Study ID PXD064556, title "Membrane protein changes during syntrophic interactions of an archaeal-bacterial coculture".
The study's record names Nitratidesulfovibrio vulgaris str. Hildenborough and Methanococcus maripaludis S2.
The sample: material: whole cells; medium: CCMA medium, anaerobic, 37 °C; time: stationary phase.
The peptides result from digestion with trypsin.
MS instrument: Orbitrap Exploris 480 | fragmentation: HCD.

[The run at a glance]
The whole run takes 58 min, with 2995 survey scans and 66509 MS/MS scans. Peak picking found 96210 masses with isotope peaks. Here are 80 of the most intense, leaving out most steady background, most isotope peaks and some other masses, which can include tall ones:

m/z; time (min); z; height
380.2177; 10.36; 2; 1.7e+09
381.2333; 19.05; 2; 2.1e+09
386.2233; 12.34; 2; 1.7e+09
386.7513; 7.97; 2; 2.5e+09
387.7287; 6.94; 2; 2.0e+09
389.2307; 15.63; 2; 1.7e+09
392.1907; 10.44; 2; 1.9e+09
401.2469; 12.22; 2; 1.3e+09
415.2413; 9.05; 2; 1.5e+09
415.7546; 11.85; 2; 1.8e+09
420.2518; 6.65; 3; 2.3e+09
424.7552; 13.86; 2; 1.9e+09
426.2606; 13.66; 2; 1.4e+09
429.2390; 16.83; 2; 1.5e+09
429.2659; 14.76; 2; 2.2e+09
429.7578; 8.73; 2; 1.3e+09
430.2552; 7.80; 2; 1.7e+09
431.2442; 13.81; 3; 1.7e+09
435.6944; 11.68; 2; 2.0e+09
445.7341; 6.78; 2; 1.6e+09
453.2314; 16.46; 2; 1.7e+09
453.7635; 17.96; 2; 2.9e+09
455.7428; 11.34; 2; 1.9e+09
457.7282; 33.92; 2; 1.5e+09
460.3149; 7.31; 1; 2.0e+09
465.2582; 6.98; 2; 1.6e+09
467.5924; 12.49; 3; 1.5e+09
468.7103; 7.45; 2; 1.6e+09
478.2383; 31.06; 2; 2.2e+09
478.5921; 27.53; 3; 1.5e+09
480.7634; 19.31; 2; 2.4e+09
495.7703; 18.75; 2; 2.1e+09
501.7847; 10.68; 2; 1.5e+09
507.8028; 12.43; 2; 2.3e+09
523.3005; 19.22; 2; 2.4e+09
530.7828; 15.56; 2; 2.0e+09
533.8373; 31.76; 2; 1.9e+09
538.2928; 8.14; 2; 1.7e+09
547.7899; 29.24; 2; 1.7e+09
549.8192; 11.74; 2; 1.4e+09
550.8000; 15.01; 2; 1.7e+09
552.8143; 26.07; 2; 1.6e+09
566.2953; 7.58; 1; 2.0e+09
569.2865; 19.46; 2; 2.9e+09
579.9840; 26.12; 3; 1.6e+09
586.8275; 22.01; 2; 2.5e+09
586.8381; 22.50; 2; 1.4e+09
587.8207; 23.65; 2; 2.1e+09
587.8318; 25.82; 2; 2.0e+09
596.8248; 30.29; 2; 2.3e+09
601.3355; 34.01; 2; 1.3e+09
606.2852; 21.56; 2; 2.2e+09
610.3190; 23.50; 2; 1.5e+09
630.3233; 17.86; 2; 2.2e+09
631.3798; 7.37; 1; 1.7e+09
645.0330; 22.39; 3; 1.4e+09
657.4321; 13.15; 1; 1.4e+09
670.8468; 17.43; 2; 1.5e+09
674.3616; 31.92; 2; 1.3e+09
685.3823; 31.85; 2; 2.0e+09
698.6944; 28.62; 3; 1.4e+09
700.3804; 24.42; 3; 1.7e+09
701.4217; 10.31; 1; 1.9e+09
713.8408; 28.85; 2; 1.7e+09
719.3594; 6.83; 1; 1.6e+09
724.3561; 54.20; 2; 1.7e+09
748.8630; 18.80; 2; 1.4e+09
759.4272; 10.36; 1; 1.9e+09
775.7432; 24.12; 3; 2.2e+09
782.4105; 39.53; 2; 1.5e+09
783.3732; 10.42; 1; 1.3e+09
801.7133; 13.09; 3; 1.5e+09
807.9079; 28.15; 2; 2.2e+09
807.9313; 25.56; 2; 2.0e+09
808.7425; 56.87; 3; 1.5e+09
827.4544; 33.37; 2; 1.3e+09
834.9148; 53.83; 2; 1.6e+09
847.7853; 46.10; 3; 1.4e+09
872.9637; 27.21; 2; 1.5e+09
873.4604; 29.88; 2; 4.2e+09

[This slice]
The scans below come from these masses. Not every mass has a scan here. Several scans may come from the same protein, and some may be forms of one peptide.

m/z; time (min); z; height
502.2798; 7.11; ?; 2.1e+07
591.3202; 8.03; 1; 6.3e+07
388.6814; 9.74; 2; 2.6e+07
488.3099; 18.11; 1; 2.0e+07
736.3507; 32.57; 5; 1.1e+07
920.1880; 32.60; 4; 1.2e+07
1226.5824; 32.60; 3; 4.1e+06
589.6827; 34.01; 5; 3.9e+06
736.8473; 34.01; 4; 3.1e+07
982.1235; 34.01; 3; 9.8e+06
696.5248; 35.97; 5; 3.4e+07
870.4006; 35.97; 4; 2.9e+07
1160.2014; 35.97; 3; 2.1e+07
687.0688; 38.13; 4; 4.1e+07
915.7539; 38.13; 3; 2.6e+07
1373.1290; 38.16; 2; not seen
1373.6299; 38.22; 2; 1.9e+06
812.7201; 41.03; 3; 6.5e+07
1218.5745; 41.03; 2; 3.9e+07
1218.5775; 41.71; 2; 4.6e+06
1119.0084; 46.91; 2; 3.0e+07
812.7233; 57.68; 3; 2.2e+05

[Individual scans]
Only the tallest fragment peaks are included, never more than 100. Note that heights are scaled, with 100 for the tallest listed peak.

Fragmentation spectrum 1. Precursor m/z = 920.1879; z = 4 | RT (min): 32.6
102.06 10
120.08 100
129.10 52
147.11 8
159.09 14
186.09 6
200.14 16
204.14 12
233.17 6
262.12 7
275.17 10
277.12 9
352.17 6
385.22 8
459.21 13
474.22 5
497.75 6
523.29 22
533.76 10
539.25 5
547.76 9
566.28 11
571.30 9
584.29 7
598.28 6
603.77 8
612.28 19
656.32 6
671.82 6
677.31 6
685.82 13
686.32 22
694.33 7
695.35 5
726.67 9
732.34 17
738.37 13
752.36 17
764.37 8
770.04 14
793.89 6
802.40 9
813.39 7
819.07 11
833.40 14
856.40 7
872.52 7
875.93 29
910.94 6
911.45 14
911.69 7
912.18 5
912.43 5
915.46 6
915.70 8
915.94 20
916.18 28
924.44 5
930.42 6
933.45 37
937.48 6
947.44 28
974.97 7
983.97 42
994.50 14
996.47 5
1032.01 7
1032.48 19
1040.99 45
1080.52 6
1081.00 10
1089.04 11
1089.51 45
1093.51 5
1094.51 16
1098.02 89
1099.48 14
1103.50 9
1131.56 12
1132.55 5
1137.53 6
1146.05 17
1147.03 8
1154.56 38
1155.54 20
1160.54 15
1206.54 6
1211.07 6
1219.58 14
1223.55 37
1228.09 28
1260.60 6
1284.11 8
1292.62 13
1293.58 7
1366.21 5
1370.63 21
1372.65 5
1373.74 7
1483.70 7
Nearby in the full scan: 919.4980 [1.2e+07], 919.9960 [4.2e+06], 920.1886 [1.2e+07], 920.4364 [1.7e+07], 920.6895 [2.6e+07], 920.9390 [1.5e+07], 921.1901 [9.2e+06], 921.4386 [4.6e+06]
ID: AKGQWDFNFEFLNNTDFQSKEHGGKGGDTFAGK
Reliability: firm, 99%
Lower-ranked matches: n/a
Explained peaks: 102.06 = imm. E | 120.08 = imm. F | 129.10 = y1-H2O | 147.11 = y1 | 159.09 = imm. W | 186.09 = internal GQ | 200.14 = b2 | 204.14 = y2 | 262.12 = internal FN | 275.17 = y3 | 277.12 = internal FE | 385.22 = b4 | 474.22 = b8²⁺ | 497.75 = y11²⁺ | 523.29 = y5 | 539.25 = b9-NH3²⁺ | 547.76 = b9²⁺ | 566.28 = y12²⁺ | 571.30 = b5 | 584.29 = y17³⁺ | 603.77 = b10-NH3²⁺ | 612.28 = b10²⁺ | 656.32 = y19³⁺ | 677.31 = b11-NH3²⁺ | 685.82 = b11²⁺ | 686.32 = b6 | 694.33 = y20³⁺ | 695.35 = y7 | 732.34 = y21³⁺ | 738.37 = y15²⁺ | 752.36 = y8 | 770.04 = y22³⁺ | 793.89 = y16-NH3²⁺ | 802.40 = y16²⁺ | 819.07 = y23³⁺ | 833.40 = b7 | 856.40 = b14²⁺ | 875.93 = y17²⁺ | 915.94 = precursor-NH3⁴⁺ | 916.18 = precursor-NH3⁴⁺ iso1 | 924.44 = y18-H2O²⁺ | 930.42 = b8-NH3 | 933.45 = y18²⁺ | 937.48 = y10 | 947.44 = b8 | 974.97 = y19-H2O²⁺ | 983.97 = y19²⁺ | 994.50 = y11 | 1032.48 = y20-NH3²⁺ | 1040.99 = y20²⁺ | 1089.51 = y21-NH3²⁺ | 1094.51 = b9 | 1098.02 = y21²⁺ | 1131.56 = y12 | 1146.05 = y22-NH3²⁺ | 1154.56 = y22²⁺ | 1206.54 = b10-NH3 | 1219.58 = y23-NH3²⁺ | 1223.55 = b10 | 1228.09 = y23²⁺ | 1260.60 = y13 | 1284.11 = y24-NH3²⁺ | 1292.62 = y24²⁺ | 1370.63 = b11 | 1483.70 = b12

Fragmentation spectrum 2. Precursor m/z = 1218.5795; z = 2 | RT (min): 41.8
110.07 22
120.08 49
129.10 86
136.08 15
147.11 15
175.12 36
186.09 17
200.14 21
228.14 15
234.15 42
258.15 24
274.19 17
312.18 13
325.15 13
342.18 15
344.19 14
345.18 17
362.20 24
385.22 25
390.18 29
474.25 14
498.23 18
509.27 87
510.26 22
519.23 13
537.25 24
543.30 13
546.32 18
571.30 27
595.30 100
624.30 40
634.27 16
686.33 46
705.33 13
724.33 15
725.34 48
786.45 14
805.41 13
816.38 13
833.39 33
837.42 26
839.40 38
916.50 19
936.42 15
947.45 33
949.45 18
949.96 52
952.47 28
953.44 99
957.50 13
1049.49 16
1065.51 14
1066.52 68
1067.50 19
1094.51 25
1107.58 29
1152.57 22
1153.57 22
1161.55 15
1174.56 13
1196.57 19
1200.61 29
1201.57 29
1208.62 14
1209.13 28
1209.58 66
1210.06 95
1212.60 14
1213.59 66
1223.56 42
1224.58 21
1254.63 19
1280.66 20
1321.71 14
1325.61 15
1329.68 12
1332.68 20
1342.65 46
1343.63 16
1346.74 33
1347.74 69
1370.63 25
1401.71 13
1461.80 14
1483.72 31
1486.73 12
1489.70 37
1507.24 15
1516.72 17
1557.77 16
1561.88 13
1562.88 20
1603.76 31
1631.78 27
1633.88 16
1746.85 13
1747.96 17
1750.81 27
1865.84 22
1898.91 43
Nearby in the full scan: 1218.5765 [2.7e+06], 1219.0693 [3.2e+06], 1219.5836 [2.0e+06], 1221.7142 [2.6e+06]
Against scan 1, this peptide measures about 1241.58 Da lighter. Shared peaks include scan 1's b6, b7, b8, b9, b10, b11, b12 and y1.
ID: AKGQWDFNFEFLNNTDFQSK
Reliability: firm, 99%
Lower-ranked matches: n/a
Explained peaks: 120.08 = imm. F | 129.10 = y1-H2O | 147.11 = y1 | 186.09 = internal GQ | 200.14 = b2 | 228.14 = internal LN | 234.15 = y2 | 342.18 = internal LNN | 344.19 = y3-H2O | 345.18 = y3-NH3 | 362.20 = y3 | 385.22 = b4 | 509.27 = y4 | 543.30 = a5 | 571.30 = b5 | 624.30 = y5 | 686.33 = b6 | 725.34 = y6 | 816.38 = b7-NH3 | 833.39 = b7 | 839.40 = y7 | 936.42 = y8-NH3 | 947.45 = b8 | 953.44 = y8 | 1049.49 = y9-NH3 | 1066.52 = y9 | 1094.51 = b9 | 1174.56 = y19-NH3²⁺ | 1196.57 = y10-NH3 | 1209.58 = precursor-H2O²⁺ | 1210.06 = precursor-NH3²⁺ | 1213.59 = y10 | 1223.56 = b10 | 1325.61 = y11-NH3 | 1342.65 = y11 | 1370.63 = b11 | 1483.72 = b12 | 1489.70 = y12 | 1603.76 = y13 | 1750.81 = y14 | 1865.84 = y15

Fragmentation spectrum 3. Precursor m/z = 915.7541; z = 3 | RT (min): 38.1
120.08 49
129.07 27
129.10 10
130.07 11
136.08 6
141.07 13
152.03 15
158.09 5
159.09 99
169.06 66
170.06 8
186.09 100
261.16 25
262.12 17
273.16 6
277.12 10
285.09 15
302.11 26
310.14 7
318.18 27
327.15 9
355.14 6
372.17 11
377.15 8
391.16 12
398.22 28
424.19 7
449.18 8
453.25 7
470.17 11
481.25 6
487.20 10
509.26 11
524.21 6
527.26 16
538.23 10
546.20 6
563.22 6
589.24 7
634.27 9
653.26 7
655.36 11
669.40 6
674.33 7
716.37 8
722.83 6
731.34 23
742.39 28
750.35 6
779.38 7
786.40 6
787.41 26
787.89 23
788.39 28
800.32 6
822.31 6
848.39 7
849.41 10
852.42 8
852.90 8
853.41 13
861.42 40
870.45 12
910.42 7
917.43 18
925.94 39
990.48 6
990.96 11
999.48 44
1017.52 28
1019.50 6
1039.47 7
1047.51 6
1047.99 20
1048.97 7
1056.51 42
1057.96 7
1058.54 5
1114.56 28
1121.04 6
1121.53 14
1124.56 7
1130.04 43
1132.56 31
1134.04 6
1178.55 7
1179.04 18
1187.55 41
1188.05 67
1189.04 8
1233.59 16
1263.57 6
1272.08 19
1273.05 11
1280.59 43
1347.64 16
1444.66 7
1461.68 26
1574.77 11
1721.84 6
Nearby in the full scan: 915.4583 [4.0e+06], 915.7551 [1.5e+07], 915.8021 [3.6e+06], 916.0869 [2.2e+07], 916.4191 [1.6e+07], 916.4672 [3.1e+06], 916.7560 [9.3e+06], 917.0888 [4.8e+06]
ID: GQWDFNFEFLNNTDFQSKEHGGK
Reliability: firm, 99%
Lower-ranked matches: n/a
Explained peaks: 120.08 = imm. F | 129.10 = y1-H2O | 158.09 = a2 | 159.09 = imm. W | 169.06 = b2-NH3 | 186.09 = b2 | 261.16 = y3 | 262.12 = internal FN | 277.12 = internal FE | 302.11 = internal WD | 355.14 = b3-NH3 | 372.17 = b3 | 377.15 = internal DFN | 391.16 = internal NFE | 398.22 = y4 | 424.19 = internal FEF | 449.18 = internal WDF | 470.17 = b4-NH3 | 487.20 = b4 | 509.26 = y9²⁺ | 527.26 = y5 | 538.23 = internal FNFE | 563.22 = internal WDFN | 634.27 = b5 | 655.36 = y6 | 674.33 = y12²⁺ | 722.83 = y13-NH3²⁺ | 731.34 = y13²⁺ | 742.39 = y7 | 779.38 = y14-NH3²⁺ | 787.89 = y14²⁺ | 852.42 = y15-H2O²⁺ | 852.90 = y15-NH3²⁺ | 853.41 = y8-NH3 | 861.42 = y15²⁺ | 870.45 = y8 | 917.43 = y16-NH3²⁺ | 925.94 = y16²⁺ | 990.48 = y17-H2O²⁺ | 990.96 = y17-NH3²⁺ | 999.48 = y17²⁺ | 1017.52 = y9 | 1047.99 = y18-NH3²⁺ | 1056.51 = y18²⁺ | 1121.04 = y19-H2O²⁺ | 1121.53 = y19-NH3²⁺ | 1130.04 = y19²⁺ | 1178.55 = y20-H2O²⁺ | 1179.04 = y20-NH3²⁺ | 1187.55 = y20²⁺ | 1188.05 = y20²⁺ iso1 | 1233.59 = y11 | 1272.08 = y21-NH3²⁺ | 1280.59 = y21²⁺ | 1347.64 = y12 | 1444.66 = y13-NH3 | 1461.68 = y13 | 1574.77 = y14 | 1721.84 = y15
Likely interfering peptide: GLFYPPDPGSQAVSTLGGNVAENAGGLR, 3+, precursor 915.47. Ions: 318.18 = b3 | 481.25 = b4 | 716.37 = y7 | 787.41 = y8 | 1114.56 = y12

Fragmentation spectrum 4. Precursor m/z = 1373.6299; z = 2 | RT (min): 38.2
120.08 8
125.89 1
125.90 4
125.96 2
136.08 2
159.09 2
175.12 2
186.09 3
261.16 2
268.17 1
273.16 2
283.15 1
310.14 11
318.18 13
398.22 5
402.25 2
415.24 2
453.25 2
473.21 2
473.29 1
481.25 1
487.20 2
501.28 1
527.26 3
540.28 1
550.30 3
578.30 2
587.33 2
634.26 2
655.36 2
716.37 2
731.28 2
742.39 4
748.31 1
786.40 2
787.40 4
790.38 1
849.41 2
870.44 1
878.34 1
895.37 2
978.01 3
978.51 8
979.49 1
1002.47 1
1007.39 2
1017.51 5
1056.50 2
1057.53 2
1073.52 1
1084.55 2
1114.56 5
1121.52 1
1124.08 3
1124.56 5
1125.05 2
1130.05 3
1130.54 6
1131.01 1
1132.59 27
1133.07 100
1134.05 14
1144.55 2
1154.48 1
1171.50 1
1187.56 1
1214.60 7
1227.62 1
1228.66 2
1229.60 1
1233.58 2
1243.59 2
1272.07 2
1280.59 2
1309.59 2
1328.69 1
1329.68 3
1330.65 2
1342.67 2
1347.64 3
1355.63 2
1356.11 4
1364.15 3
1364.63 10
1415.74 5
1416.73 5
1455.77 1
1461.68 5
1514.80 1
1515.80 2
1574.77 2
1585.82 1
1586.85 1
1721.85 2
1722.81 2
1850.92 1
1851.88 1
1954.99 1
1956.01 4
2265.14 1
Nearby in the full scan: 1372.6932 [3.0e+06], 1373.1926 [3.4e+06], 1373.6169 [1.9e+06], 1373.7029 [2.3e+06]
ID: GQWDFNFEFLNNTDFQSKEHGGK selected as M+1
Reliability: firm, 99%
Lower-ranked matches: n/a
Explained peaks: 120.08 = imm. F | 159.09 = imm. W | 186.09 = b2 | 261.16 = y3 | 398.22 = y4 | 487.20 = b4 | 527.26 = y5 | 634.26 = b5 | 655.36 = y6 | 731.28 = b6-NH3 | 742.39 = y7 | 748.31 = b6 | 870.44 = y8 | 878.34 = b7-NH3 | 895.37 = b7 | 1007.39 = b8-NH3 | 1017.51 = y9 | 1056.50 = y18²⁺ | 1121.52 = y19-NH3²⁺ | 1130.05 = y19²⁺ | 1154.48 = b9-NH3 | 1171.50 = b9 | 1187.56 = y20²⁺ | 1233.58 = y11 | 1272.07 = y21-NH3²⁺ | 1280.59 = y21²⁺ | 1347.64 = y12 | 1364.63 = precursor-NH3²⁺ | 1461.68 = y13 | 1574.77 = y14 | 1721.85 = y15

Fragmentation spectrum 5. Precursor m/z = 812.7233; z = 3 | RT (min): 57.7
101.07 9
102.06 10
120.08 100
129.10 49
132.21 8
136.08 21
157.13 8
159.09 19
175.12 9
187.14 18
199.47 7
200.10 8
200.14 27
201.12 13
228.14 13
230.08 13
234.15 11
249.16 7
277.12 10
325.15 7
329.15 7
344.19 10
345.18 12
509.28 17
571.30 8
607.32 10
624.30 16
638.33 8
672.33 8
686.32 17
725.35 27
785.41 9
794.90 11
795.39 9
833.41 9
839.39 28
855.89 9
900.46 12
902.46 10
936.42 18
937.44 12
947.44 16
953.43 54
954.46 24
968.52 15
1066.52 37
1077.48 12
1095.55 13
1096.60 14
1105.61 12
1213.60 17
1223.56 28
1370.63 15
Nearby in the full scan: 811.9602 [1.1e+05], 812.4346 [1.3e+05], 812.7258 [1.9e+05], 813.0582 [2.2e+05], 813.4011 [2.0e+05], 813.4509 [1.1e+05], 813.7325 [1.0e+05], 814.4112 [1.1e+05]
Same neutral mass as scan 2, in a different charge state, but 16 min later. Shared peaks include scan 2's y2, y4, y5, y6, y7, y8, y9 and y10.
ID: AKGQWDFNFEFLNNTDFQSK
Reliability: firm, 99%
Lower-ranked matches: n/a
Explained peaks: 101.07 = imm. Q | 102.06 = imm. E | 120.08 = b3-H2O²⁺ | 129.10 = y1-H2O | 159.09 = imm. W | 200.14 = b2 | 228.14 = internal LN | 234.15 = y2 | 277.12 = internal FE | 344.19 = y3-H2O | 345.18 = y3-NH3 | 509.28 = y4 | 571.30 = b5 | 624.30 = y5 | 686.32 = b6 | 725.35 = y6 | 833.41 = b7 | 839.39 = y7 | 936.42 = y8-NH3 | 947.44 = b8 | 953.43 = y8 | 1066.52 = y9 | 1077.48 = b9-NH3 | 1213.60 = y10 | 1223.56 = b10 | 1370.63 = b11

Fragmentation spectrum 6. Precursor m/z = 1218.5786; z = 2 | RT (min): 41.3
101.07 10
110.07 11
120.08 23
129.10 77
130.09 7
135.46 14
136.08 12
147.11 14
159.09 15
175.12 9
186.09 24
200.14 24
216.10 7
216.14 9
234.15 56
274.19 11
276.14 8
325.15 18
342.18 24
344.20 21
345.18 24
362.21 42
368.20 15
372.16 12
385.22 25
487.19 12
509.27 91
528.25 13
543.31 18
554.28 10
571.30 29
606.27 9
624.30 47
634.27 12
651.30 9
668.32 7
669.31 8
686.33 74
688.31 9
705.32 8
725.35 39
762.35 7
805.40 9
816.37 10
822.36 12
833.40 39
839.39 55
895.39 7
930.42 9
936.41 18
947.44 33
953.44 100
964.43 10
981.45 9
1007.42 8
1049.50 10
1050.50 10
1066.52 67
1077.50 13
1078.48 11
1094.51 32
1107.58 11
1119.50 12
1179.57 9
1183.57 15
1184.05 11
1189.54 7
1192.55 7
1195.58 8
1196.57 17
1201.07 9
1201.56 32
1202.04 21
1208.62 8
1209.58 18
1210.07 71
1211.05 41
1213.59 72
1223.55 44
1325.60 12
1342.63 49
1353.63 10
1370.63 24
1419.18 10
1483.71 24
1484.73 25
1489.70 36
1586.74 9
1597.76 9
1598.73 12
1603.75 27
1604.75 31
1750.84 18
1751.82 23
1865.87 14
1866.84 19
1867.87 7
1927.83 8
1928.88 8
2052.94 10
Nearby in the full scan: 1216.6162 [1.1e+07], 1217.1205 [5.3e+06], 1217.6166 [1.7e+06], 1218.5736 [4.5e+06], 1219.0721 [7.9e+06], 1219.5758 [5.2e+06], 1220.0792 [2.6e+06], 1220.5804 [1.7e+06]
The same precursor as scan 2. Shared peaks include that scan's y6, y7, y8, y9, y10, y11, y12 and y13.
ID: AKGQWDFNFEFLNNTDFQSK
Reliability: firm, 99%
Lower-ranked matches: n/a
Explained peaks: 101.07 = imm. Q | 120.08 = imm. F | 129.10 = y1-H2O | 130.09 = y1-NH3 | 147.11 = y1 | 159.09 = imm. W | 186.09 = internal GQ | 200.14 = b2 | 216.10 = internal NT | 216.14 = y2-H2O | 234.15 = y2 | 276.14 = internal FQ | 342.18 = internal LNN | 344.20 = y3-H2O | 345.18 = y3-NH3 | 362.21 = y3 | 368.20 = b4-NH3 | 385.22 = b4 | 487.19 = internal GQWD | 509.27 = y4 | 543.31 = a5 | 554.28 = b5-NH3 | 571.30 = b5 | 624.30 = y5 | 668.32 = b6-H2O | 686.33 = b6 | 725.35 = y6 | 805.40 = a7 | 816.37 = b7-NH3 | 822.36 = y7-NH3 | 833.40 = b7 | 839.39 = y7 | 930.42 = b8-NH3 | 936.41 = y8-NH3 | 947.44 = b8 | 953.44 = y8 | 1049.50 = y9-NH3 | 1050.50 = y9-NH3 iso1 | 1066.52 = y9 | 1094.51 = b9 | 1195.58 = y10-H2O | 1196.57 = y10-NH3 | 1209.58 = precursor-H2O²⁺ | 1213.59 = y10 | 1223.55 = b10 | 1325.60 = y11-NH3 | 1342.63 = y11 | 1370.63 = b11 | 1483.71 = b12 | 1484.73 = b12 iso1 | 1489.70 = y12 | 1597.76 = b13 | 1603.75 = y13 | 1604.75 = y13 iso1

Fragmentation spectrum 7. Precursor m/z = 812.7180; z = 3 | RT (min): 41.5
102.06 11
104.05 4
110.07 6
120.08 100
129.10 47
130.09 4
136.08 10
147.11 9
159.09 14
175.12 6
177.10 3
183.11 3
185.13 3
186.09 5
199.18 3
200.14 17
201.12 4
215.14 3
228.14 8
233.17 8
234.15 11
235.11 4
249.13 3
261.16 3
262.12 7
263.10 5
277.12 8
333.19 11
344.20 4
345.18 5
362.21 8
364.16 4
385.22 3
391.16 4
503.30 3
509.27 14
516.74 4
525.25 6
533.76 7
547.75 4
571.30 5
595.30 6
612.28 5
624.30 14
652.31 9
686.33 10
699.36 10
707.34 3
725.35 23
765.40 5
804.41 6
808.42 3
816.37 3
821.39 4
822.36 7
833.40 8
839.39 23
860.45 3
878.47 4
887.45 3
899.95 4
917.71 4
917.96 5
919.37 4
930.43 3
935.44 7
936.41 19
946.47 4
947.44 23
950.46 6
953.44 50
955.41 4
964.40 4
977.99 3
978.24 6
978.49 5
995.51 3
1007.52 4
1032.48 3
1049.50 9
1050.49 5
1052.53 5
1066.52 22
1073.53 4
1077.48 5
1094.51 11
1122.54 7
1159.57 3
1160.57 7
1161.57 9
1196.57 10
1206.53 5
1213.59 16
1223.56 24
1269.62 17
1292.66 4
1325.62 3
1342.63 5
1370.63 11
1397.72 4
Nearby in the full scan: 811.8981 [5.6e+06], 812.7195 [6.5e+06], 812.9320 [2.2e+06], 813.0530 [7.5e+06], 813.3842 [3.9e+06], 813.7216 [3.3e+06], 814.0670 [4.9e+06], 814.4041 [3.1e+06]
Same neutral mass as scan 6, at another charge and at about the same time. Shared peaks include scan 6's y4, y5, y6, y7, y8, y9, y10 and y11.
ID: AKGQWDFNFEFLNNTDFQSK
Reliability: firm, 99%
Lower-ranked matches: n/a
Explained peaks: 102.06 = imm. E | 120.08 = imm. F | 129.10 = y1-H2O | 130.09 = y1-NH3 | 147.11 = y1 | 159.09 = imm. W | 183.11 = b2-NH3 | 186.09 = internal GQ | 200.14 = b2 | 228.14 = internal LN | 233.17 = internal FL-CO | 234.15 = y2 | 235.11 = internal DF-CO | 249.13 = internal FE-CO | 261.16 = internal FL | 262.12 = internal FN | 263.10 = internal DF | 277.12 = internal FE | 344.20 = y3-H2O | 345.18 = y3-NH3 | 362.21 = y3 | 385.22 = b4 | 509.27 = y4 | 525.25 = y9-NH3²⁺ | 533.76 = y9²⁺ | 547.75 = b9²⁺ | 571.30 = b5 | 612.28 = b10²⁺ | 624.30 = y5 | 686.33 = b6 | 707.34 = y6-H2O | 725.35 = y6 | 816.37 = b7-NH3 | 821.39 = y7-H2O | 822.36 = y7-NH3 | 833.40 = b7 | 839.39 = y7 | 930.43 = b8-NH3 | 936.41 = y8-NH3 | 947.44 = b8 | 953.44 = y8 | 1049.50 = y9-NH3 | 1066.52 = y9 | 1077.48 = b9-NH3 | 1094.51 = b9 | 1196.57 = y10-NH3 | 1206.53 = b10-NH3 | 1213.59 = y10 | 1223.56 = b10 | 1325.62 = y11-NH3 | 1342.63 = y11 | 1370.63 = b11

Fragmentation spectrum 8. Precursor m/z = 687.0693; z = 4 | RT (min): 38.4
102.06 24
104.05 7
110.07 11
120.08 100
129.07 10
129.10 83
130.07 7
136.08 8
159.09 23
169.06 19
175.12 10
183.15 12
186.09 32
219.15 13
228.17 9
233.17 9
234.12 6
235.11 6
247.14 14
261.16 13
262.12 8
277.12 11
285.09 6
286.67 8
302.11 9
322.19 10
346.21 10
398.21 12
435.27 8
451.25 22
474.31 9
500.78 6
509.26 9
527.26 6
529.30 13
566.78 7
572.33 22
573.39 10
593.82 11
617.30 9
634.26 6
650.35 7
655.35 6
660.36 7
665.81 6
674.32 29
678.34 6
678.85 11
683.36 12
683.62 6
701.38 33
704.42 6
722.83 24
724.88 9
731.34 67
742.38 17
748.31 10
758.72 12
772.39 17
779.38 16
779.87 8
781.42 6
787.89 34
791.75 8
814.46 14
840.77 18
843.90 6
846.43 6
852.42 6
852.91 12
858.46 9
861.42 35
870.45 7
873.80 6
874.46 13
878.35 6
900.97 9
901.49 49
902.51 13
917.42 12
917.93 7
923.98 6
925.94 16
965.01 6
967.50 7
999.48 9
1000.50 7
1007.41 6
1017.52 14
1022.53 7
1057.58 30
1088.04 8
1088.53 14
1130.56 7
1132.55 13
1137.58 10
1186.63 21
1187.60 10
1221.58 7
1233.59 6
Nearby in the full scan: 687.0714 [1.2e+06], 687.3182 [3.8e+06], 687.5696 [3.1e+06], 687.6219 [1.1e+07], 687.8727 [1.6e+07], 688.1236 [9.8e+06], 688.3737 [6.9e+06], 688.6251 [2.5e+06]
Same neutral mass as scan 3, at another charge and at about the same time. The peaks in common include scan 3's y9²⁺, y11, y12²⁺, y13²⁺, y14²⁺, y15²⁺, y16²⁺ and y17²⁺.
ID: GQWDFNFEFLNNTDFQSKEHGGK
Reliability: firm, 99%
Lower-ranked matches: n/a
Explained peaks: 102.06 = imm. E | 110.07 = imm. H | 120.08 = imm. F | 129.10 = y1-H2O | 159.09 = imm. W | 169.06 = b2-NH3 | 186.09 = b2 | 234.12 = internal FN-CO | 261.16 = y3 | 262.12 = internal FN | 277.12 = internal FE | 302.11 = internal WD | 398.21 = y4 | 509.26 = y9²⁺ | 527.26 = y5 | 566.78 = y10²⁺ | 617.30 = y11²⁺ | 634.26 = b5 | 655.35 = y6 | 665.81 = y12-NH3²⁺ | 674.32 = y12²⁺ | 722.83 = y13-NH3²⁺ | 731.34 = y13²⁺ | 742.38 = y7 | 748.31 = b6 | 779.38 = y14-NH3²⁺ | 787.89 = y14²⁺ | 852.42 = y8-H2O | 852.91 = y15-NH3²⁺ | 861.42 = y15²⁺ | 870.45 = y8 | 878.35 = b7-NH3 | 917.42 = y16-NH3²⁺ | 925.94 = y16²⁺ | 999.48 = y17²⁺ | 1000.50 = y9-NH3 | 1017.52 = y9 | 1132.55 = y10 | 1233.59 = y11
Likely interfering peptide: KVFVVMDKSGIDEIEGVSIEHLFR, 4+, precursor 687.62. Ions: 175.12 = y1 | 228.17 = b2 | 322.19 = y2 | 435.27 = y3 | 474.31 = b4 | 572.33 = y4 | 701.38 = y5 | 704.42 = b6 | 814.46 = y6 | 901.49 = y7 | 1057.58 = y9 | 1186.63 = y10

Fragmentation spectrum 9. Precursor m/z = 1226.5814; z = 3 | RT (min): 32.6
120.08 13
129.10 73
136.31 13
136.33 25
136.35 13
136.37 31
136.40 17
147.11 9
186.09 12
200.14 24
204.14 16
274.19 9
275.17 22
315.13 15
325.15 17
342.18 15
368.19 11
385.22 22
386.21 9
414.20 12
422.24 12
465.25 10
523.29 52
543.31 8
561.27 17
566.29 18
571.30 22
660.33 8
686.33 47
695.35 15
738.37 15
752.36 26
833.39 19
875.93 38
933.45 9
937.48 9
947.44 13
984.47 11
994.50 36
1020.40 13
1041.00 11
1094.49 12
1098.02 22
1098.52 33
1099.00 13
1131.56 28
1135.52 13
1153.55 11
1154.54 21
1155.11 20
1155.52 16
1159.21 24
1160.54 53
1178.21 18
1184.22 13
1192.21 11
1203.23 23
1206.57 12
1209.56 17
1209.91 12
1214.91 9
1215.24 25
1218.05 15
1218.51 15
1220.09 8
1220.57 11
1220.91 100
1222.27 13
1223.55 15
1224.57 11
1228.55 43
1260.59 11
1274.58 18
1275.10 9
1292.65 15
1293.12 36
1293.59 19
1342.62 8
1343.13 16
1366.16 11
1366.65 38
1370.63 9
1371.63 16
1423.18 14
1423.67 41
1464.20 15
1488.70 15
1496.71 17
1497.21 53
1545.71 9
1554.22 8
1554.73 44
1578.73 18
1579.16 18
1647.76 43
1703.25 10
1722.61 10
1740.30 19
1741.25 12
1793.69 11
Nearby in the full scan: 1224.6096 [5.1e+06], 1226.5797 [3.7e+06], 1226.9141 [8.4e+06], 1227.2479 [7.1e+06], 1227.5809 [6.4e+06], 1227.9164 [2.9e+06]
Same neutral mass as scan 1, in a different charge state and at about the same time. The peaks in common include that scan's y11, y12, y13, y15²⁺, y17²⁺, y18²⁺, y20²⁺ and y21²⁺.
ID: AKGQWDFNFEFLNNTDFQSKEHGGKGGDTFAGK
Reliability: firm, 99%
Lower-ranked matches: n/a
Explained peaks: 120.08 = imm. F | 129.10 = y1-H2O | 147.11 = y1 | 200.14 = b2 | 204.14 = y2 | 275.17 = y3 | 342.18 = internal LNN | 368.19 = b4-NH3 | 385.22 = b4 | 422.24 = y4 | 523.29 = y5 | 543.31 = a5 | 571.30 = b5 | 686.33 = b6 | 695.35 = y7 | 738.37 = y15²⁺ | 752.36 = y8 | 833.39 = b7 | 875.93 = y17²⁺ | 933.45 = y18²⁺ | 937.48 = y10 | 947.44 = b8 | 994.50 = y11 | 1041.00 = y20²⁺ | 1094.49 = b9 | 1098.02 = y21²⁺ | 1098.52 = y21²⁺ iso1 | 1131.56 = y12 | 1154.54 = y22²⁺ | 1209.56 = b20²⁺ | 1220.57 = precursor-H2O³⁺ | 1220.91 = precursor-NH3³⁺ | 1223.55 = b10 | 1260.59 = y13 | 1342.62 = b22²⁺ | 1343.13 = b22²⁺ iso1 | 1366.16 = y25²⁺ | 1370.63 = b11 | 1423.18 = y26²⁺ | 1423.67 = y26²⁺ iso1 | 1496.71 = y27²⁺ | 1497.21 = y27²⁺ iso1 | 1545.71 = y28-NH3²⁺ | 1554.22 = y28²⁺

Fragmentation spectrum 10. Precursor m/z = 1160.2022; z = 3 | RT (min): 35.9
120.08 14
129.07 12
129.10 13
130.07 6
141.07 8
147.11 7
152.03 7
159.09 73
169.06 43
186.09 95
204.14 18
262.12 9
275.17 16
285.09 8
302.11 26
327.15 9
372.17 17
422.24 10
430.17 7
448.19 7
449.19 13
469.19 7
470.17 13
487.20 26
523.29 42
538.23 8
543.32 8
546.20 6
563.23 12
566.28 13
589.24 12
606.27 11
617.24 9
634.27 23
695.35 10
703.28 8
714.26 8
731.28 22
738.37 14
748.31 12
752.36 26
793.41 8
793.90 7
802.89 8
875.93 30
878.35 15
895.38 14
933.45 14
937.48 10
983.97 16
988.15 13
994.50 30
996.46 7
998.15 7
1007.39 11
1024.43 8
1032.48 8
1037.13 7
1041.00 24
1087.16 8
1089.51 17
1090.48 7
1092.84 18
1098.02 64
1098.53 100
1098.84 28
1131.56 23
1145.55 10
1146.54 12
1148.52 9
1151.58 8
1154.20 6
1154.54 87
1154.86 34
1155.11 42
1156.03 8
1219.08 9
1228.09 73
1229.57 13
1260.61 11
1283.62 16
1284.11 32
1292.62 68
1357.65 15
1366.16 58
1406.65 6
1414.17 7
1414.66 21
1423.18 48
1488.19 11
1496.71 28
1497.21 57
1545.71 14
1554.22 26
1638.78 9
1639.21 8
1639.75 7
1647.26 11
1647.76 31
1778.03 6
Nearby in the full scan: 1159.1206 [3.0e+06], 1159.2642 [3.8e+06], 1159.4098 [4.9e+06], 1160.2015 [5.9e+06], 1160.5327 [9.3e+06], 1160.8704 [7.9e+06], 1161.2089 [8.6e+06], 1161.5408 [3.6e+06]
Compared with scan 9, this peptide measures about 199.14 Da lighter. Shared peaks include scan 9's y18²⁺, y20²⁺, y21²⁺, y22²⁺, y25²⁺, y26²⁺, y27²⁺ and y28²⁺. Moved by the same mass: that scan's b4 to 186.09 (b2 here), b5 to 372.17 (b3 here), b6 to 487.20 (b4 here), b7 to 634.27 (b5 here), b8 to 748.31 (b6 here).
ID: GQWDFNFEFLNNTDFQSKEHGGKGGDTFAGK
Reliability: firm, 99%
Lower-ranked matches: n/a
Explained peaks: 120.08 = imm. F | 129.07 = internal AG | 129.10 = y1-H2O | 147.11 = y1 | 159.09 = imm. W | 169.06 = b2-NH3 | 186.09 = b2 | 204.14 = y2 | 262.12 = internal FN | 275.17 = y3 | 302.11 = internal WD | 372.17 = b3 | 422.24 = y4 | 430.17 = internal QWD | 449.19 = internal WDF | 469.19 = b4-H2O | 470.17 = b4-NH3 | 487.20 = b4 | 523.29 = y5 | 538.23 = internal FNFE | 563.23 = internal WDFN | 566.28 = y12²⁺ | 606.27 = a5 | 617.24 = b5-NH3 | 634.27 = b5 | 695.35 = y7 | 731.28 = b6-NH3 | 738.37 = y15²⁺ | 748.31 = b6 | 752.36 = y8 | 793.41 = y16-H2O²⁺ | 793.90 = y16-NH3²⁺ | 875.93 = y17²⁺ | 878.35 = b7-NH3 | 895.38 = b7 | 933.45 = y18²⁺ | 937.48 = y10 | 983.97 = y19²⁺ | 994.50 = y11 | 1007.39 = b8-NH3 | 1024.43 = b8 | 1032.48 = y20-NH3²⁺ | 1041.00 = y20²⁺ | 1089.51 = y21-NH3²⁺ | 1098.02 = y21²⁺ | 1098.53 = y21²⁺ iso1 | 1131.56 = y12 | 1145.55 = y22-H2O²⁺ | 1154.20 = precursor-H2O³⁺ | 1154.54 = y22²⁺ | 1219.08 = y23-H2O²⁺ | 1228.09 = y23²⁺ | 1260.61 = y13 | 1283.62 = y24-H2O²⁺ | 1284.11 = y24-NH3²⁺ | 1292.62 = y24²⁺ | 1357.65 = y25-NH3²⁺ | 1366.16 = y25²⁺ | 1414.17 = y26-H2O²⁺ | 1414.66 = y26-NH3²⁺ | 1423.18 = y26²⁺ | 1488.19 = y27-NH3²⁺ | 1496.71 = y27²⁺ | 1497.21 = y27²⁺ iso1 | 1545.71 = y28-NH3²⁺ | 1554.22 = y28²⁺ | 1647.26 = y29²⁺ | 1647.76 = y29²⁺ iso1

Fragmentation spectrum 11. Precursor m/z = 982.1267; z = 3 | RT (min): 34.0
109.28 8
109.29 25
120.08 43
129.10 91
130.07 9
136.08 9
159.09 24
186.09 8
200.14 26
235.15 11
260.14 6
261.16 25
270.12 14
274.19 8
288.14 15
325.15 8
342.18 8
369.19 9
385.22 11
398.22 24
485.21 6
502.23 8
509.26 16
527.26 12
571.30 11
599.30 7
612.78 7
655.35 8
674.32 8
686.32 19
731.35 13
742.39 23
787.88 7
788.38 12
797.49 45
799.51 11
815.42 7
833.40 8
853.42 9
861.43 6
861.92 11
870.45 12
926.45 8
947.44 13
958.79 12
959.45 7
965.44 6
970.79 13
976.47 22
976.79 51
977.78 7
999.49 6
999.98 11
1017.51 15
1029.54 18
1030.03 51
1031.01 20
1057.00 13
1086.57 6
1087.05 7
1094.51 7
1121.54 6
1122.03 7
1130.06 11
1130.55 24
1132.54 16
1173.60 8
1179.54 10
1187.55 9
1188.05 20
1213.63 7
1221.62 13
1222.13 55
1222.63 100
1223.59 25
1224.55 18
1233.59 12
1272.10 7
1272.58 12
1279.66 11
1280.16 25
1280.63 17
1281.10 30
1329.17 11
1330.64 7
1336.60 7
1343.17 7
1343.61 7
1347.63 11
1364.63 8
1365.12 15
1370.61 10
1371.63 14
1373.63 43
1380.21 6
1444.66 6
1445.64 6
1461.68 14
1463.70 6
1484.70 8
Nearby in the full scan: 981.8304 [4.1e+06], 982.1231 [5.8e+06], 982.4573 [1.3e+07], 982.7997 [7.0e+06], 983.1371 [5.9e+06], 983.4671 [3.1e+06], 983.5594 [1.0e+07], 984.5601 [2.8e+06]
Compared with scan 8, the neutral mass is about 199.11 Da heavier. The peaks in common include scan 8's y8, y9, y9²⁺, y10, y11, y12²⁺, y13²⁺ and y14²⁺.
ID: AKGQWDFNFEFLNNTDFQSKEHGGK
Reliability: good, 90%
Lower-ranked matches: n/a
Explained peaks: 120.08 = imm. F | 129.10 = y1-H2O | 159.09 = imm. W | 200.14 = b2 | 261.16 = y3 | 342.18 = internal LNN | 385.22 = b4 | 398.22 = y4 | 509.26 = y9²⁺ | 527.26 = y5 | 571.30 = b5 | 655.35 = y6 | 674.32 = y12²⁺ | 686.32 = b6 | 731.35 = y13²⁺ | 742.39 = y7 | 787.88 = y14²⁺ | 788.38 = y14²⁺ iso1 | 833.40 = b7 | 853.42 = y8-NH3 | 870.45 = y8 | 947.44 = b8 | 976.47 = precursor-NH3³⁺ | 976.79 = precursor-NH3³⁺ iso1 | 1017.51 = y9 | 1094.51 = b9 | 1132.54 = y10 | 1187.55 = y20²⁺ | 1188.05 = y20²⁺ iso1 | 1233.59 = y11 | 1347.63 = y12 | 1370.61 = b11 | 1444.66 = y13-NH3 | 1461.68 = y13

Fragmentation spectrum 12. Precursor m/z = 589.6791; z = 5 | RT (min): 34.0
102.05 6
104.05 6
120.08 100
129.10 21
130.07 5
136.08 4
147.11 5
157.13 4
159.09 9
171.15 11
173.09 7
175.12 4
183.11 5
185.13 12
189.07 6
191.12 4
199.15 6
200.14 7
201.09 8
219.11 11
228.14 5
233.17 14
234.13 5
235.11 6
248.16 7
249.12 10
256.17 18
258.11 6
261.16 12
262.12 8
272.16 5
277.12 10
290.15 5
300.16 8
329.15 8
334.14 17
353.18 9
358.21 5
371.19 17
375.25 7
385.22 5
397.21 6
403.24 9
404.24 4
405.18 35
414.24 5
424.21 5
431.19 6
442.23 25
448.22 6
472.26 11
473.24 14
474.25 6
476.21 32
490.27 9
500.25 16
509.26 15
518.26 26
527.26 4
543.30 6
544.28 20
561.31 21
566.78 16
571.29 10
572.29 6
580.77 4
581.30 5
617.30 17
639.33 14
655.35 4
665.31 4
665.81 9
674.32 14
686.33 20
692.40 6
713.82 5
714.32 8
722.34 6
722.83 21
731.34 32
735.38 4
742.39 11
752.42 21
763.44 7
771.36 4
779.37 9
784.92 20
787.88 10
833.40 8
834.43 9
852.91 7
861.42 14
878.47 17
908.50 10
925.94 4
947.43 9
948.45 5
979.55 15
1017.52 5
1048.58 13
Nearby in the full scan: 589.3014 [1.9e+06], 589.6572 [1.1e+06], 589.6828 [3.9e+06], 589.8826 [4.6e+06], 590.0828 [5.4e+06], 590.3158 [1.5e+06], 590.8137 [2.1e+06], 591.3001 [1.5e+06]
Same neutral mass as scan 11, at another charge and at about the same time. Recurring here: that scan's y5, y6, y7, y9, y9²⁺, y12²⁺, y13²⁺ and y14²⁺.
ID: AKGQWDFNFEFLNNTDFQSKEHGGK
Reliability: good, 90%
Lower-ranked matches: n/a
Explained peaks: 102.05 = imm. E | 120.08 = imm. F | 129.10 = y1-H2O | 147.11 = y1 | 159.09 = imm. W | 183.11 = b2-NH3 | 200.14 = b2 | 261.16 = y3 | 385.22 = b4 | 473.24 = internal QSKE | 500.25 = y9-H2O²⁺ | 509.26 = y9²⁺ | 527.26 = y5 | 566.78 = y10²⁺ | 571.29 = b5 | 617.30 = y11²⁺ | 655.35 = y6 | 665.31 = y12-H2O²⁺ | 665.81 = y12-NH3²⁺ | 674.32 = y12²⁺ | 686.33 = b6 | 722.34 = y13-H2O²⁺ | 722.83 = y13-NH3²⁺ | 731.34 = y13²⁺ | 742.39 = y7 | 779.37 = y14-NH3²⁺ | 787.88 = y14²⁺ | 833.40 = b7 | 852.91 = y15-NH3²⁺ | 861.42 = y15²⁺ | 925.94 = y16²⁺ | 947.43 = b8 | 1017.52 = y9
Likely interfering peptide: MGIDATMSLLK, 2+, precursor 590.31. Ions: 189.07 = b2 | 692.40 = y6 | 763.44 = y7 | 878.47 = y8 | 1048.58 = y10

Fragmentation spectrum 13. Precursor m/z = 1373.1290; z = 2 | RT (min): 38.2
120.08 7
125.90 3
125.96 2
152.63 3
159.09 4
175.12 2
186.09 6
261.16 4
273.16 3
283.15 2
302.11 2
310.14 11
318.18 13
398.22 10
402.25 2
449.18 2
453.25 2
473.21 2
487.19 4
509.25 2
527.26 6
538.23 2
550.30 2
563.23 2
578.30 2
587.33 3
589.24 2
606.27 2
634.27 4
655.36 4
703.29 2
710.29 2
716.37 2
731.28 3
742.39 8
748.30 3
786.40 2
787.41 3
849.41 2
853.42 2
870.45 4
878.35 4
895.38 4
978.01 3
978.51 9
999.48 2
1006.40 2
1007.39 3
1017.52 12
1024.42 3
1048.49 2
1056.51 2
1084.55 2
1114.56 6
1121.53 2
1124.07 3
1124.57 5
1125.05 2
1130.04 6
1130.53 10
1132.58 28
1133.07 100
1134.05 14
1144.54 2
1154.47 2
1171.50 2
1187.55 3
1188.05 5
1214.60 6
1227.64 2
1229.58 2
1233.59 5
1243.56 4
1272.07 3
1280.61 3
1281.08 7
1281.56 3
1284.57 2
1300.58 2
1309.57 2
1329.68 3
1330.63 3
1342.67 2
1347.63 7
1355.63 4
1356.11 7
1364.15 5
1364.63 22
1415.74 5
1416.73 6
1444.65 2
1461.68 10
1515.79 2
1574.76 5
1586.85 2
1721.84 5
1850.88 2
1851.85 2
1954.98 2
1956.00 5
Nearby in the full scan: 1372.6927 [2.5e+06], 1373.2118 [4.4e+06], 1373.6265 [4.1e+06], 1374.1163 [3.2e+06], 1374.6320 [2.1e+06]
The same neutral mass as scan 3, at another charge and at about the same time. The peaks in common include that scan's y12, y13, y14, y15, y17²⁺, y18²⁺, y19²⁺ and y20²⁺.
ID: GQWDFNFEFLNNTDFQSKEHGGK
Reliability: firm, 99%
Lower-ranked matches: n/a
Explained peaks: 120.08 = imm. F | 159.09 = imm. W | 186.09 = b2 | 261.16 = y3 | 398.22 = y4 | 449.18 = internal WDF | 487.19 = b4 | 509.25 = y5-H2O | 527.26 = y5 | 538.23 = internal FNFE | 563.23 = internal WDFN | 606.27 = a5 | 634.27 = b5 | 655.36 = y6 | 731.28 = b6-NH3 | 742.39 = y7 | 748.30 = b6 | 853.42 = y8-NH3 | 870.45 = y8 | 878.35 = b7-NH3 | 895.38 = b7 | 999.48 = y17²⁺ | 1006.40 = b8-H2O | 1007.39 = b8-NH3 | 1017.52 = y9 | 1024.42 = b8 | 1056.51 = y18²⁺ | 1121.53 = y19-NH3²⁺ | 1130.04 = y19²⁺ | 1154.47 = b9-NH3 | 1171.50 = b9 | 1187.55 = y20²⁺ | 1188.05 = y20²⁺ iso1 | 1233.59 = y11 | 1272.07 = y21-NH3²⁺ | 1284.57 = b10 | 1347.63 = y12 | 1364.63 = precursor-NH3²⁺ | 1444.65 = y13-NH3 | 1461.68 = y13 | 1574.76 = y14 | 1721.84 = y15 | 1850.88 = y16
Likely interfering peptide: GLFYPPDPGSQAVSTLGGNVAENAGGLR, 2+, precursor 1372.69. Ions: 175.12 = y1 | 318.18 = b3 | 402.25 = y4 | 578.30 = b5 | 587.33 = y6 | 716.37 = y7 | 787.41 = y8 | 1114.56 = y12 | 1227.64 = y13 | 1415.74 = y15

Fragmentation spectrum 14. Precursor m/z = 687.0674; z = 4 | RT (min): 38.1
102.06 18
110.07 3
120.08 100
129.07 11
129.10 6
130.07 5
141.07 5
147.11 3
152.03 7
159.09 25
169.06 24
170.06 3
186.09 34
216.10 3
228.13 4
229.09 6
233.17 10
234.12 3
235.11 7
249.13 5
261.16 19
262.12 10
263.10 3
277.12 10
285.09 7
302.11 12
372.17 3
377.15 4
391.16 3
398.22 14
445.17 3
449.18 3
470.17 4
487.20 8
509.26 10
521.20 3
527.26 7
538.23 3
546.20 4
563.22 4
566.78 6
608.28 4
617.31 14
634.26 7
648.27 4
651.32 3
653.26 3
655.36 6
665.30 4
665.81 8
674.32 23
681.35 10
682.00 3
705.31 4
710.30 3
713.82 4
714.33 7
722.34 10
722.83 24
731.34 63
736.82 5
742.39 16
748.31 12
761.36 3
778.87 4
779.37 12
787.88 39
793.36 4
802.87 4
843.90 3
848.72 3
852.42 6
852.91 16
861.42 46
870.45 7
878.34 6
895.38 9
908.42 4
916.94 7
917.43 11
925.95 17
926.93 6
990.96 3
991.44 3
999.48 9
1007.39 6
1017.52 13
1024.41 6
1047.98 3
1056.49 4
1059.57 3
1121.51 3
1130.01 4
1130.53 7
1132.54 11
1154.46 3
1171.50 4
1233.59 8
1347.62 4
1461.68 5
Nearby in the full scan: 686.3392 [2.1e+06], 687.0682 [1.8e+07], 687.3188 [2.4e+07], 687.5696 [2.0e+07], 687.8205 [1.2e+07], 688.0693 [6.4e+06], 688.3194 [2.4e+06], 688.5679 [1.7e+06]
The same neutral mass as scan 3, in a different charge state and at about the same time. Shared peaks include scan 3's y12²⁺, y13, y13²⁺, y14²⁺, y15²⁺, y16²⁺, y17²⁺ and y18²⁺.
ID: GQWDFNFEFLNNTDFQSKEHGGK
Reliability: firm, 99%
Lower-ranked matches: n/a
Explained peaks: 102.06 = imm. E | 110.07 = imm. H | 120.08 = imm. F | 129.10 = y1-H2O | 147.11 = y1 | 159.09 = imm. W | 169.06 = b2-NH3 | 186.09 = b2 | 216.10 = internal NT | 228.13 = internal LN | 229.09 = internal NN | 234.12 = internal FN-CO | 235.11 = internal DF-CO | 249.13 = internal FE-CO | 261.16 = y3 | 262.12 = internal FN | 263.10 = internal DF | 277.12 = internal FE | 302.11 = internal WD | 372.17 = b3 | 377.15 = internal DFN | 391.16 = internal NFE | 398.22 = y4 | 445.17 = internal NNTD | 449.18 = internal WDF | 470.17 = b4-NH3 | 487.20 = b4 | 509.26 = y9²⁺ | 527.26 = y5 | 538.23 = internal FNFE | 563.22 = internal WDFN | 566.78 = y10²⁺ | 608.28 = y11-H2O²⁺ | 617.31 = y11²⁺ | 634.26 = b5 | 655.36 = y6 | 665.81 = y12-NH3²⁺ | 674.32 = y12²⁺ | 722.34 = y13-H2O²⁺ | 722.83 = y13-NH3²⁺ | 731.34 = y13²⁺ | 742.39 = y7 | 748.31 = b6 | 778.87 = y14-H2O²⁺ | 779.37 = y14-NH3²⁺ | 787.88 = y14²⁺ | 852.42 = y8-H2O | 852.91 = y15-NH3²⁺ | 861.42 = y15²⁺ | 870.45 = y8 | 878.34 = b7-NH3 | 895.38 = b7 | 916.94 = y16-H2O²⁺ | 917.43 = y16-NH3²⁺ | 925.95 = y16²⁺ | 990.96 = y17-NH3²⁺ | 999.48 = y17²⁺ | 1007.39 = b8-NH3 | 1017.52 = y9 | 1024.41 = b8 | 1047.98 = y18-NH3²⁺ | 1056.49 = y18²⁺ | 1121.51 = y19-NH3²⁺ | 1130.01 = y19²⁺ | 1132.54 = y10 | 1154.46 = b9-NH3 | 1171.50 = b9 | 1233.59 = y11 | 1347.62 = y12 | 1461.68 = y13

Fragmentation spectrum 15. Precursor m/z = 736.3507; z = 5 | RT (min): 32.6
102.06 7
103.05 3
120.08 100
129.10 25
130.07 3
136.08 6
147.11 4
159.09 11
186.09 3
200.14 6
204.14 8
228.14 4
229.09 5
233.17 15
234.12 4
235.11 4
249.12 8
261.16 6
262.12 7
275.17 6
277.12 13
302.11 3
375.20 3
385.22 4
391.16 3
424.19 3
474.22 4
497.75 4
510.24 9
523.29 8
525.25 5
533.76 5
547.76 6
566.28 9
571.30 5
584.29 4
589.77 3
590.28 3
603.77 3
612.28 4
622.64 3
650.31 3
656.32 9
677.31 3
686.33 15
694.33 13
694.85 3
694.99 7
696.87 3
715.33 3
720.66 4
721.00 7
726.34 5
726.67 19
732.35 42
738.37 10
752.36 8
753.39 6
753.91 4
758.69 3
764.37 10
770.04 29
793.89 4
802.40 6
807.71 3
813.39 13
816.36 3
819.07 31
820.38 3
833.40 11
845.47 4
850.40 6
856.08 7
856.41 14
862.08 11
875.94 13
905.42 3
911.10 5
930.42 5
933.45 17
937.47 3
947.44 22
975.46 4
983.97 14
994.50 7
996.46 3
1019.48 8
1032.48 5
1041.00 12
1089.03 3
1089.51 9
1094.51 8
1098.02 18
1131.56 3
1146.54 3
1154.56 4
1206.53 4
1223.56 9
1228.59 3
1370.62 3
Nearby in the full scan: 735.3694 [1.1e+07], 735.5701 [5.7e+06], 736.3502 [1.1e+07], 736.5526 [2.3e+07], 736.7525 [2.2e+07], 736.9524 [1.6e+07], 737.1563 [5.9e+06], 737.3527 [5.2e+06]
The same neutral mass as scan 9, in a different charge state and at about the same time. Shared peaks include scan 9's y10, y11, y12, y15²⁺, y17²⁺, y18²⁺, y20²⁺ and y21²⁺.
ID: AKGQWDFNFEFLNNTDFQSKEHGGKGGDTFAGK
Reliability: firm, 99%
Lower-ranked matches: n/a
Explained peaks: 102.06 = imm. E | 120.08 = imm. F | 129.10 = y1-H2O | 147.11 = y1 | 159.09 = imm. W | 186.09 = internal GQ | 200.14 = b2 | 204.14 = y2 | 228.14 = internal LN | 229.09 = internal NN | 233.17 = internal FL-CO | 234.12 = internal FN-CO | 249.12 = internal TF | 261.16 = internal FL | 262.12 = internal FN | 275.17 = y3 | 277.12 = internal FE | 302.11 = internal WD | 375.20 = internal FLN | 385.22 = b4 | 391.16 = internal NFE | 424.19 = internal FEF | 474.22 = b8²⁺ | 497.75 = y11²⁺ | 523.29 = y5 | 547.76 = b9²⁺ | 566.28 = y12²⁺ | 571.30 = b5 | 584.29 = y17³⁺ | 603.77 = b10-NH3²⁺ | 612.28 = b10²⁺ | 622.64 = y18³⁺ | 656.32 = y19³⁺ | 677.31 = b11-NH3²⁺ | 686.33 = b6 | 694.33 = y20³⁺ | 694.85 = y14²⁺ | 732.35 = y21³⁺ | 738.37 = y15²⁺ | 752.36 = y8 | 770.04 = y22³⁺ | 793.89 = y16-NH3²⁺ | 802.40 = y16²⁺ | 816.36 = b7-NH3 | 819.07 = y23³⁺ | 833.40 = b7 | 856.41 = b14²⁺ | 862.08 = y24³⁺ | 875.94 = y17²⁺ | 911.10 = y25³⁺ | 930.42 = b8-NH3 | 933.45 = y18²⁺ | 937.47 = y10 | 947.44 = b8 | 975.46 = y19-NH3²⁺ | 983.97 = y19²⁺ | 994.50 = y11 | 1032.48 = y20-NH3²⁺ | 1041.00 = y20²⁺ | 1089.51 = y21-NH3²⁺ | 1094.51 = b9 | 1098.02 = y21²⁺ | 1131.56 = y12 | 1154.56 = y22²⁺ | 1206.53 = b10-NH3 | 1223.56 = b10 | 1370.62 = b11

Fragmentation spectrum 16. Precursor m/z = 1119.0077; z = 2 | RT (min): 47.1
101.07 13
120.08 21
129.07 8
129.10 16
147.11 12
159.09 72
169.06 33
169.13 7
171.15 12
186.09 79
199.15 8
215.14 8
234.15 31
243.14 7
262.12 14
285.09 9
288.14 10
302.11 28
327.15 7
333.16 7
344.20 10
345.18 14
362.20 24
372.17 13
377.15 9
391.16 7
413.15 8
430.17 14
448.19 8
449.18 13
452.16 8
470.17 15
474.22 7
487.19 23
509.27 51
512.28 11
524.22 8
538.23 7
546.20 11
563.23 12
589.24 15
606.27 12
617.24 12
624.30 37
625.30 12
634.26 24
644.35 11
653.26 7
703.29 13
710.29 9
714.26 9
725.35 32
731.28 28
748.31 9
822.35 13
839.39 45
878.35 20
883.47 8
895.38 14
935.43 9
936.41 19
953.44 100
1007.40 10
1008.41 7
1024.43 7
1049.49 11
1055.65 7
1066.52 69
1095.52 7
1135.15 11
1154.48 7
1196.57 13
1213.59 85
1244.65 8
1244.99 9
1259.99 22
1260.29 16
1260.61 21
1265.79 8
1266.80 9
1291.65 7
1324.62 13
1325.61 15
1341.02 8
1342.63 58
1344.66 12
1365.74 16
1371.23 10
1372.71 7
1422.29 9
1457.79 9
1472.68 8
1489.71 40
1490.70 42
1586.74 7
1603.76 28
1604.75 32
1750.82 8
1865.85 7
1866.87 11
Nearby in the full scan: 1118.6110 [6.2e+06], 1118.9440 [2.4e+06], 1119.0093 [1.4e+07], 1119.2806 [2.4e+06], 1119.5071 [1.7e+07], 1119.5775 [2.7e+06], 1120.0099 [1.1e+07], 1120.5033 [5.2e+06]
Compared with scan 7, the neutral mass is about 199.13 Da lighter. Shared peaks include scan 7's y4, y5, y6, y7, y8, y9, y10 and y11. Moved by the same mass: that scan's b4 to 186.09 (b2 here), b5 to 372.17 (b3 here), b6 to 487.19 (b4 here), b7 to 634.26 (b5 here), b8 to 748.31 (b6 here).
ID: GQWDFNFEFLNNTDFQSK
Reliability: firm, 99%
Lower-ranked matches: n/a
Explained peaks: 101.07 = imm. Q | 120.08 = imm. F | 129.10 = y1-H2O | 147.11 = y1 | 159.09 = imm. W | 169.06 = b2-NH3 | 186.09 = b2 | 234.15 = y2 | 262.12 = internal FN | 302.11 = internal WD | 344.20 = y3-H2O | 345.18 = y3-NH3 | 362.20 = y3 | 372.17 = b3 | 377.15 = internal DFN | 391.16 = internal NFE | 430.17 = internal QWD | 449.18 = internal WDF | 470.17 = b4-NH3 | 487.19 = b4 | 509.27 = y4 | 524.22 = internal DFNF | 538.23 = internal FNFE | 563.23 = internal WDFN | 617.24 = b5-NH3 | 624.30 = y5 | 634.26 = b5 | 725.35 = y6 | 731.28 = b6-NH3 | 748.31 = b6 | 839.39 = y7 | 878.35 = b7-NH3 | 895.38 = b7 | 935.43 = y8-H2O | 936.41 = y8-NH3 | 953.44 = y8 | 1007.40 = b8-NH3 | 1024.43 = b8 | 1049.49 = y9-NH3 | 1066.52 = y9 | 1196.57 = y10-NH3 | 1213.59 = y10 | 1324.62 = y11-H2O | 1325.61 = y11-NH3 | 1342.63 = y11 | 1472.68 = y12-NH3 | 1489.71 = y12 | 1603.76 = y13 | 1750.82 = y14 | 1865.85 = y15

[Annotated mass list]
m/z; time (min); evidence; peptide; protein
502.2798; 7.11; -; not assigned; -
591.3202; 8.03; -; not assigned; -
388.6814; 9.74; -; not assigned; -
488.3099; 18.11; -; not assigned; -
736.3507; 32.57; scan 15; AKGQWDFNFEFLNNTDFQSKEHGGKGGDTFAGK; Porin (Q72DY0)
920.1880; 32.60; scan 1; AKGQWDFNFEFLNNTDFQSKEHGGKGGDTFAGK; Porin (Q72DY0)
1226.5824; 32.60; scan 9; AKGQWDFNFEFLNNTDFQSKEHGGKGGDTFAGK; Porin (Q72DY0)
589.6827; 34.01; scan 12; AKGQWDFNFEFLNNTDFQSKEHGGK; Porin (Q72DY0)
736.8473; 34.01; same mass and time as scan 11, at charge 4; AKGQWDFNFEFLNNTDFQSKEHGGK; Porin (Q72DY0)
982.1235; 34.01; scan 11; AKGQWDFNFEFLNNTDFQSKEHGGK; Porin (Q72DY0)
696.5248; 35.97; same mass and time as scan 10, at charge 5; GQWDFNFEFLNNTDFQSKEHGGKGGDTFAGK; Porin (Q72DY0)
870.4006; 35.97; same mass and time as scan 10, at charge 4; GQWDFNFEFLNNTDFQSKEHGGKGGDTFAGK; Porin (Q72DY0)
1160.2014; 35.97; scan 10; GQWDFNFEFLNNTDFQSKEHGGKGGDTFAGK; Porin (Q72DY0)
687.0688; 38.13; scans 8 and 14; GQWDFNFEFLNNTDFQSKEHGGK; Porin (Q72DY0)
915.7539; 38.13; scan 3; GQWDFNFEFLNNTDFQSKEHGGK; Porin (Q72DY0)
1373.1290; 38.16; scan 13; GQWDFNFEFLNNTDFQSKEHGGK; Porin (Q72DY0)
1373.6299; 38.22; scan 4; GQWDFNFEFLNNTDFQSKEHGGK selected as M+1; Porin (Q72DY0)
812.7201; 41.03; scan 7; AKGQWDFNFEFLNNTDFQSK; Porin (Q72DY0)
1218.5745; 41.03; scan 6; AKGQWDFNFEFLNNTDFQSK; Porin (Q72DY0)
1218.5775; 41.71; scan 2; AKGQWDFNFEFLNNTDFQSK; Porin (Q72DY0)
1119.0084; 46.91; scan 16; GQWDFNFEFLNNTDFQSK; Porin (Q72DY0)
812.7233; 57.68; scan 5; AKGQWDFNFEFLNNTDFQSK; Porin (Q72DY0)

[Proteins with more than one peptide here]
- Scans 1, 2, 3, 4, 5, 6, 7, 8, 9, 10, 11, 12, 13, 14, 15 and 16: 6 peptides of Porin (DVU_0799, Q72DY0, Nitratidesulfovibrio vulgaris). These scans cover residues 28-60 of its 466 residues.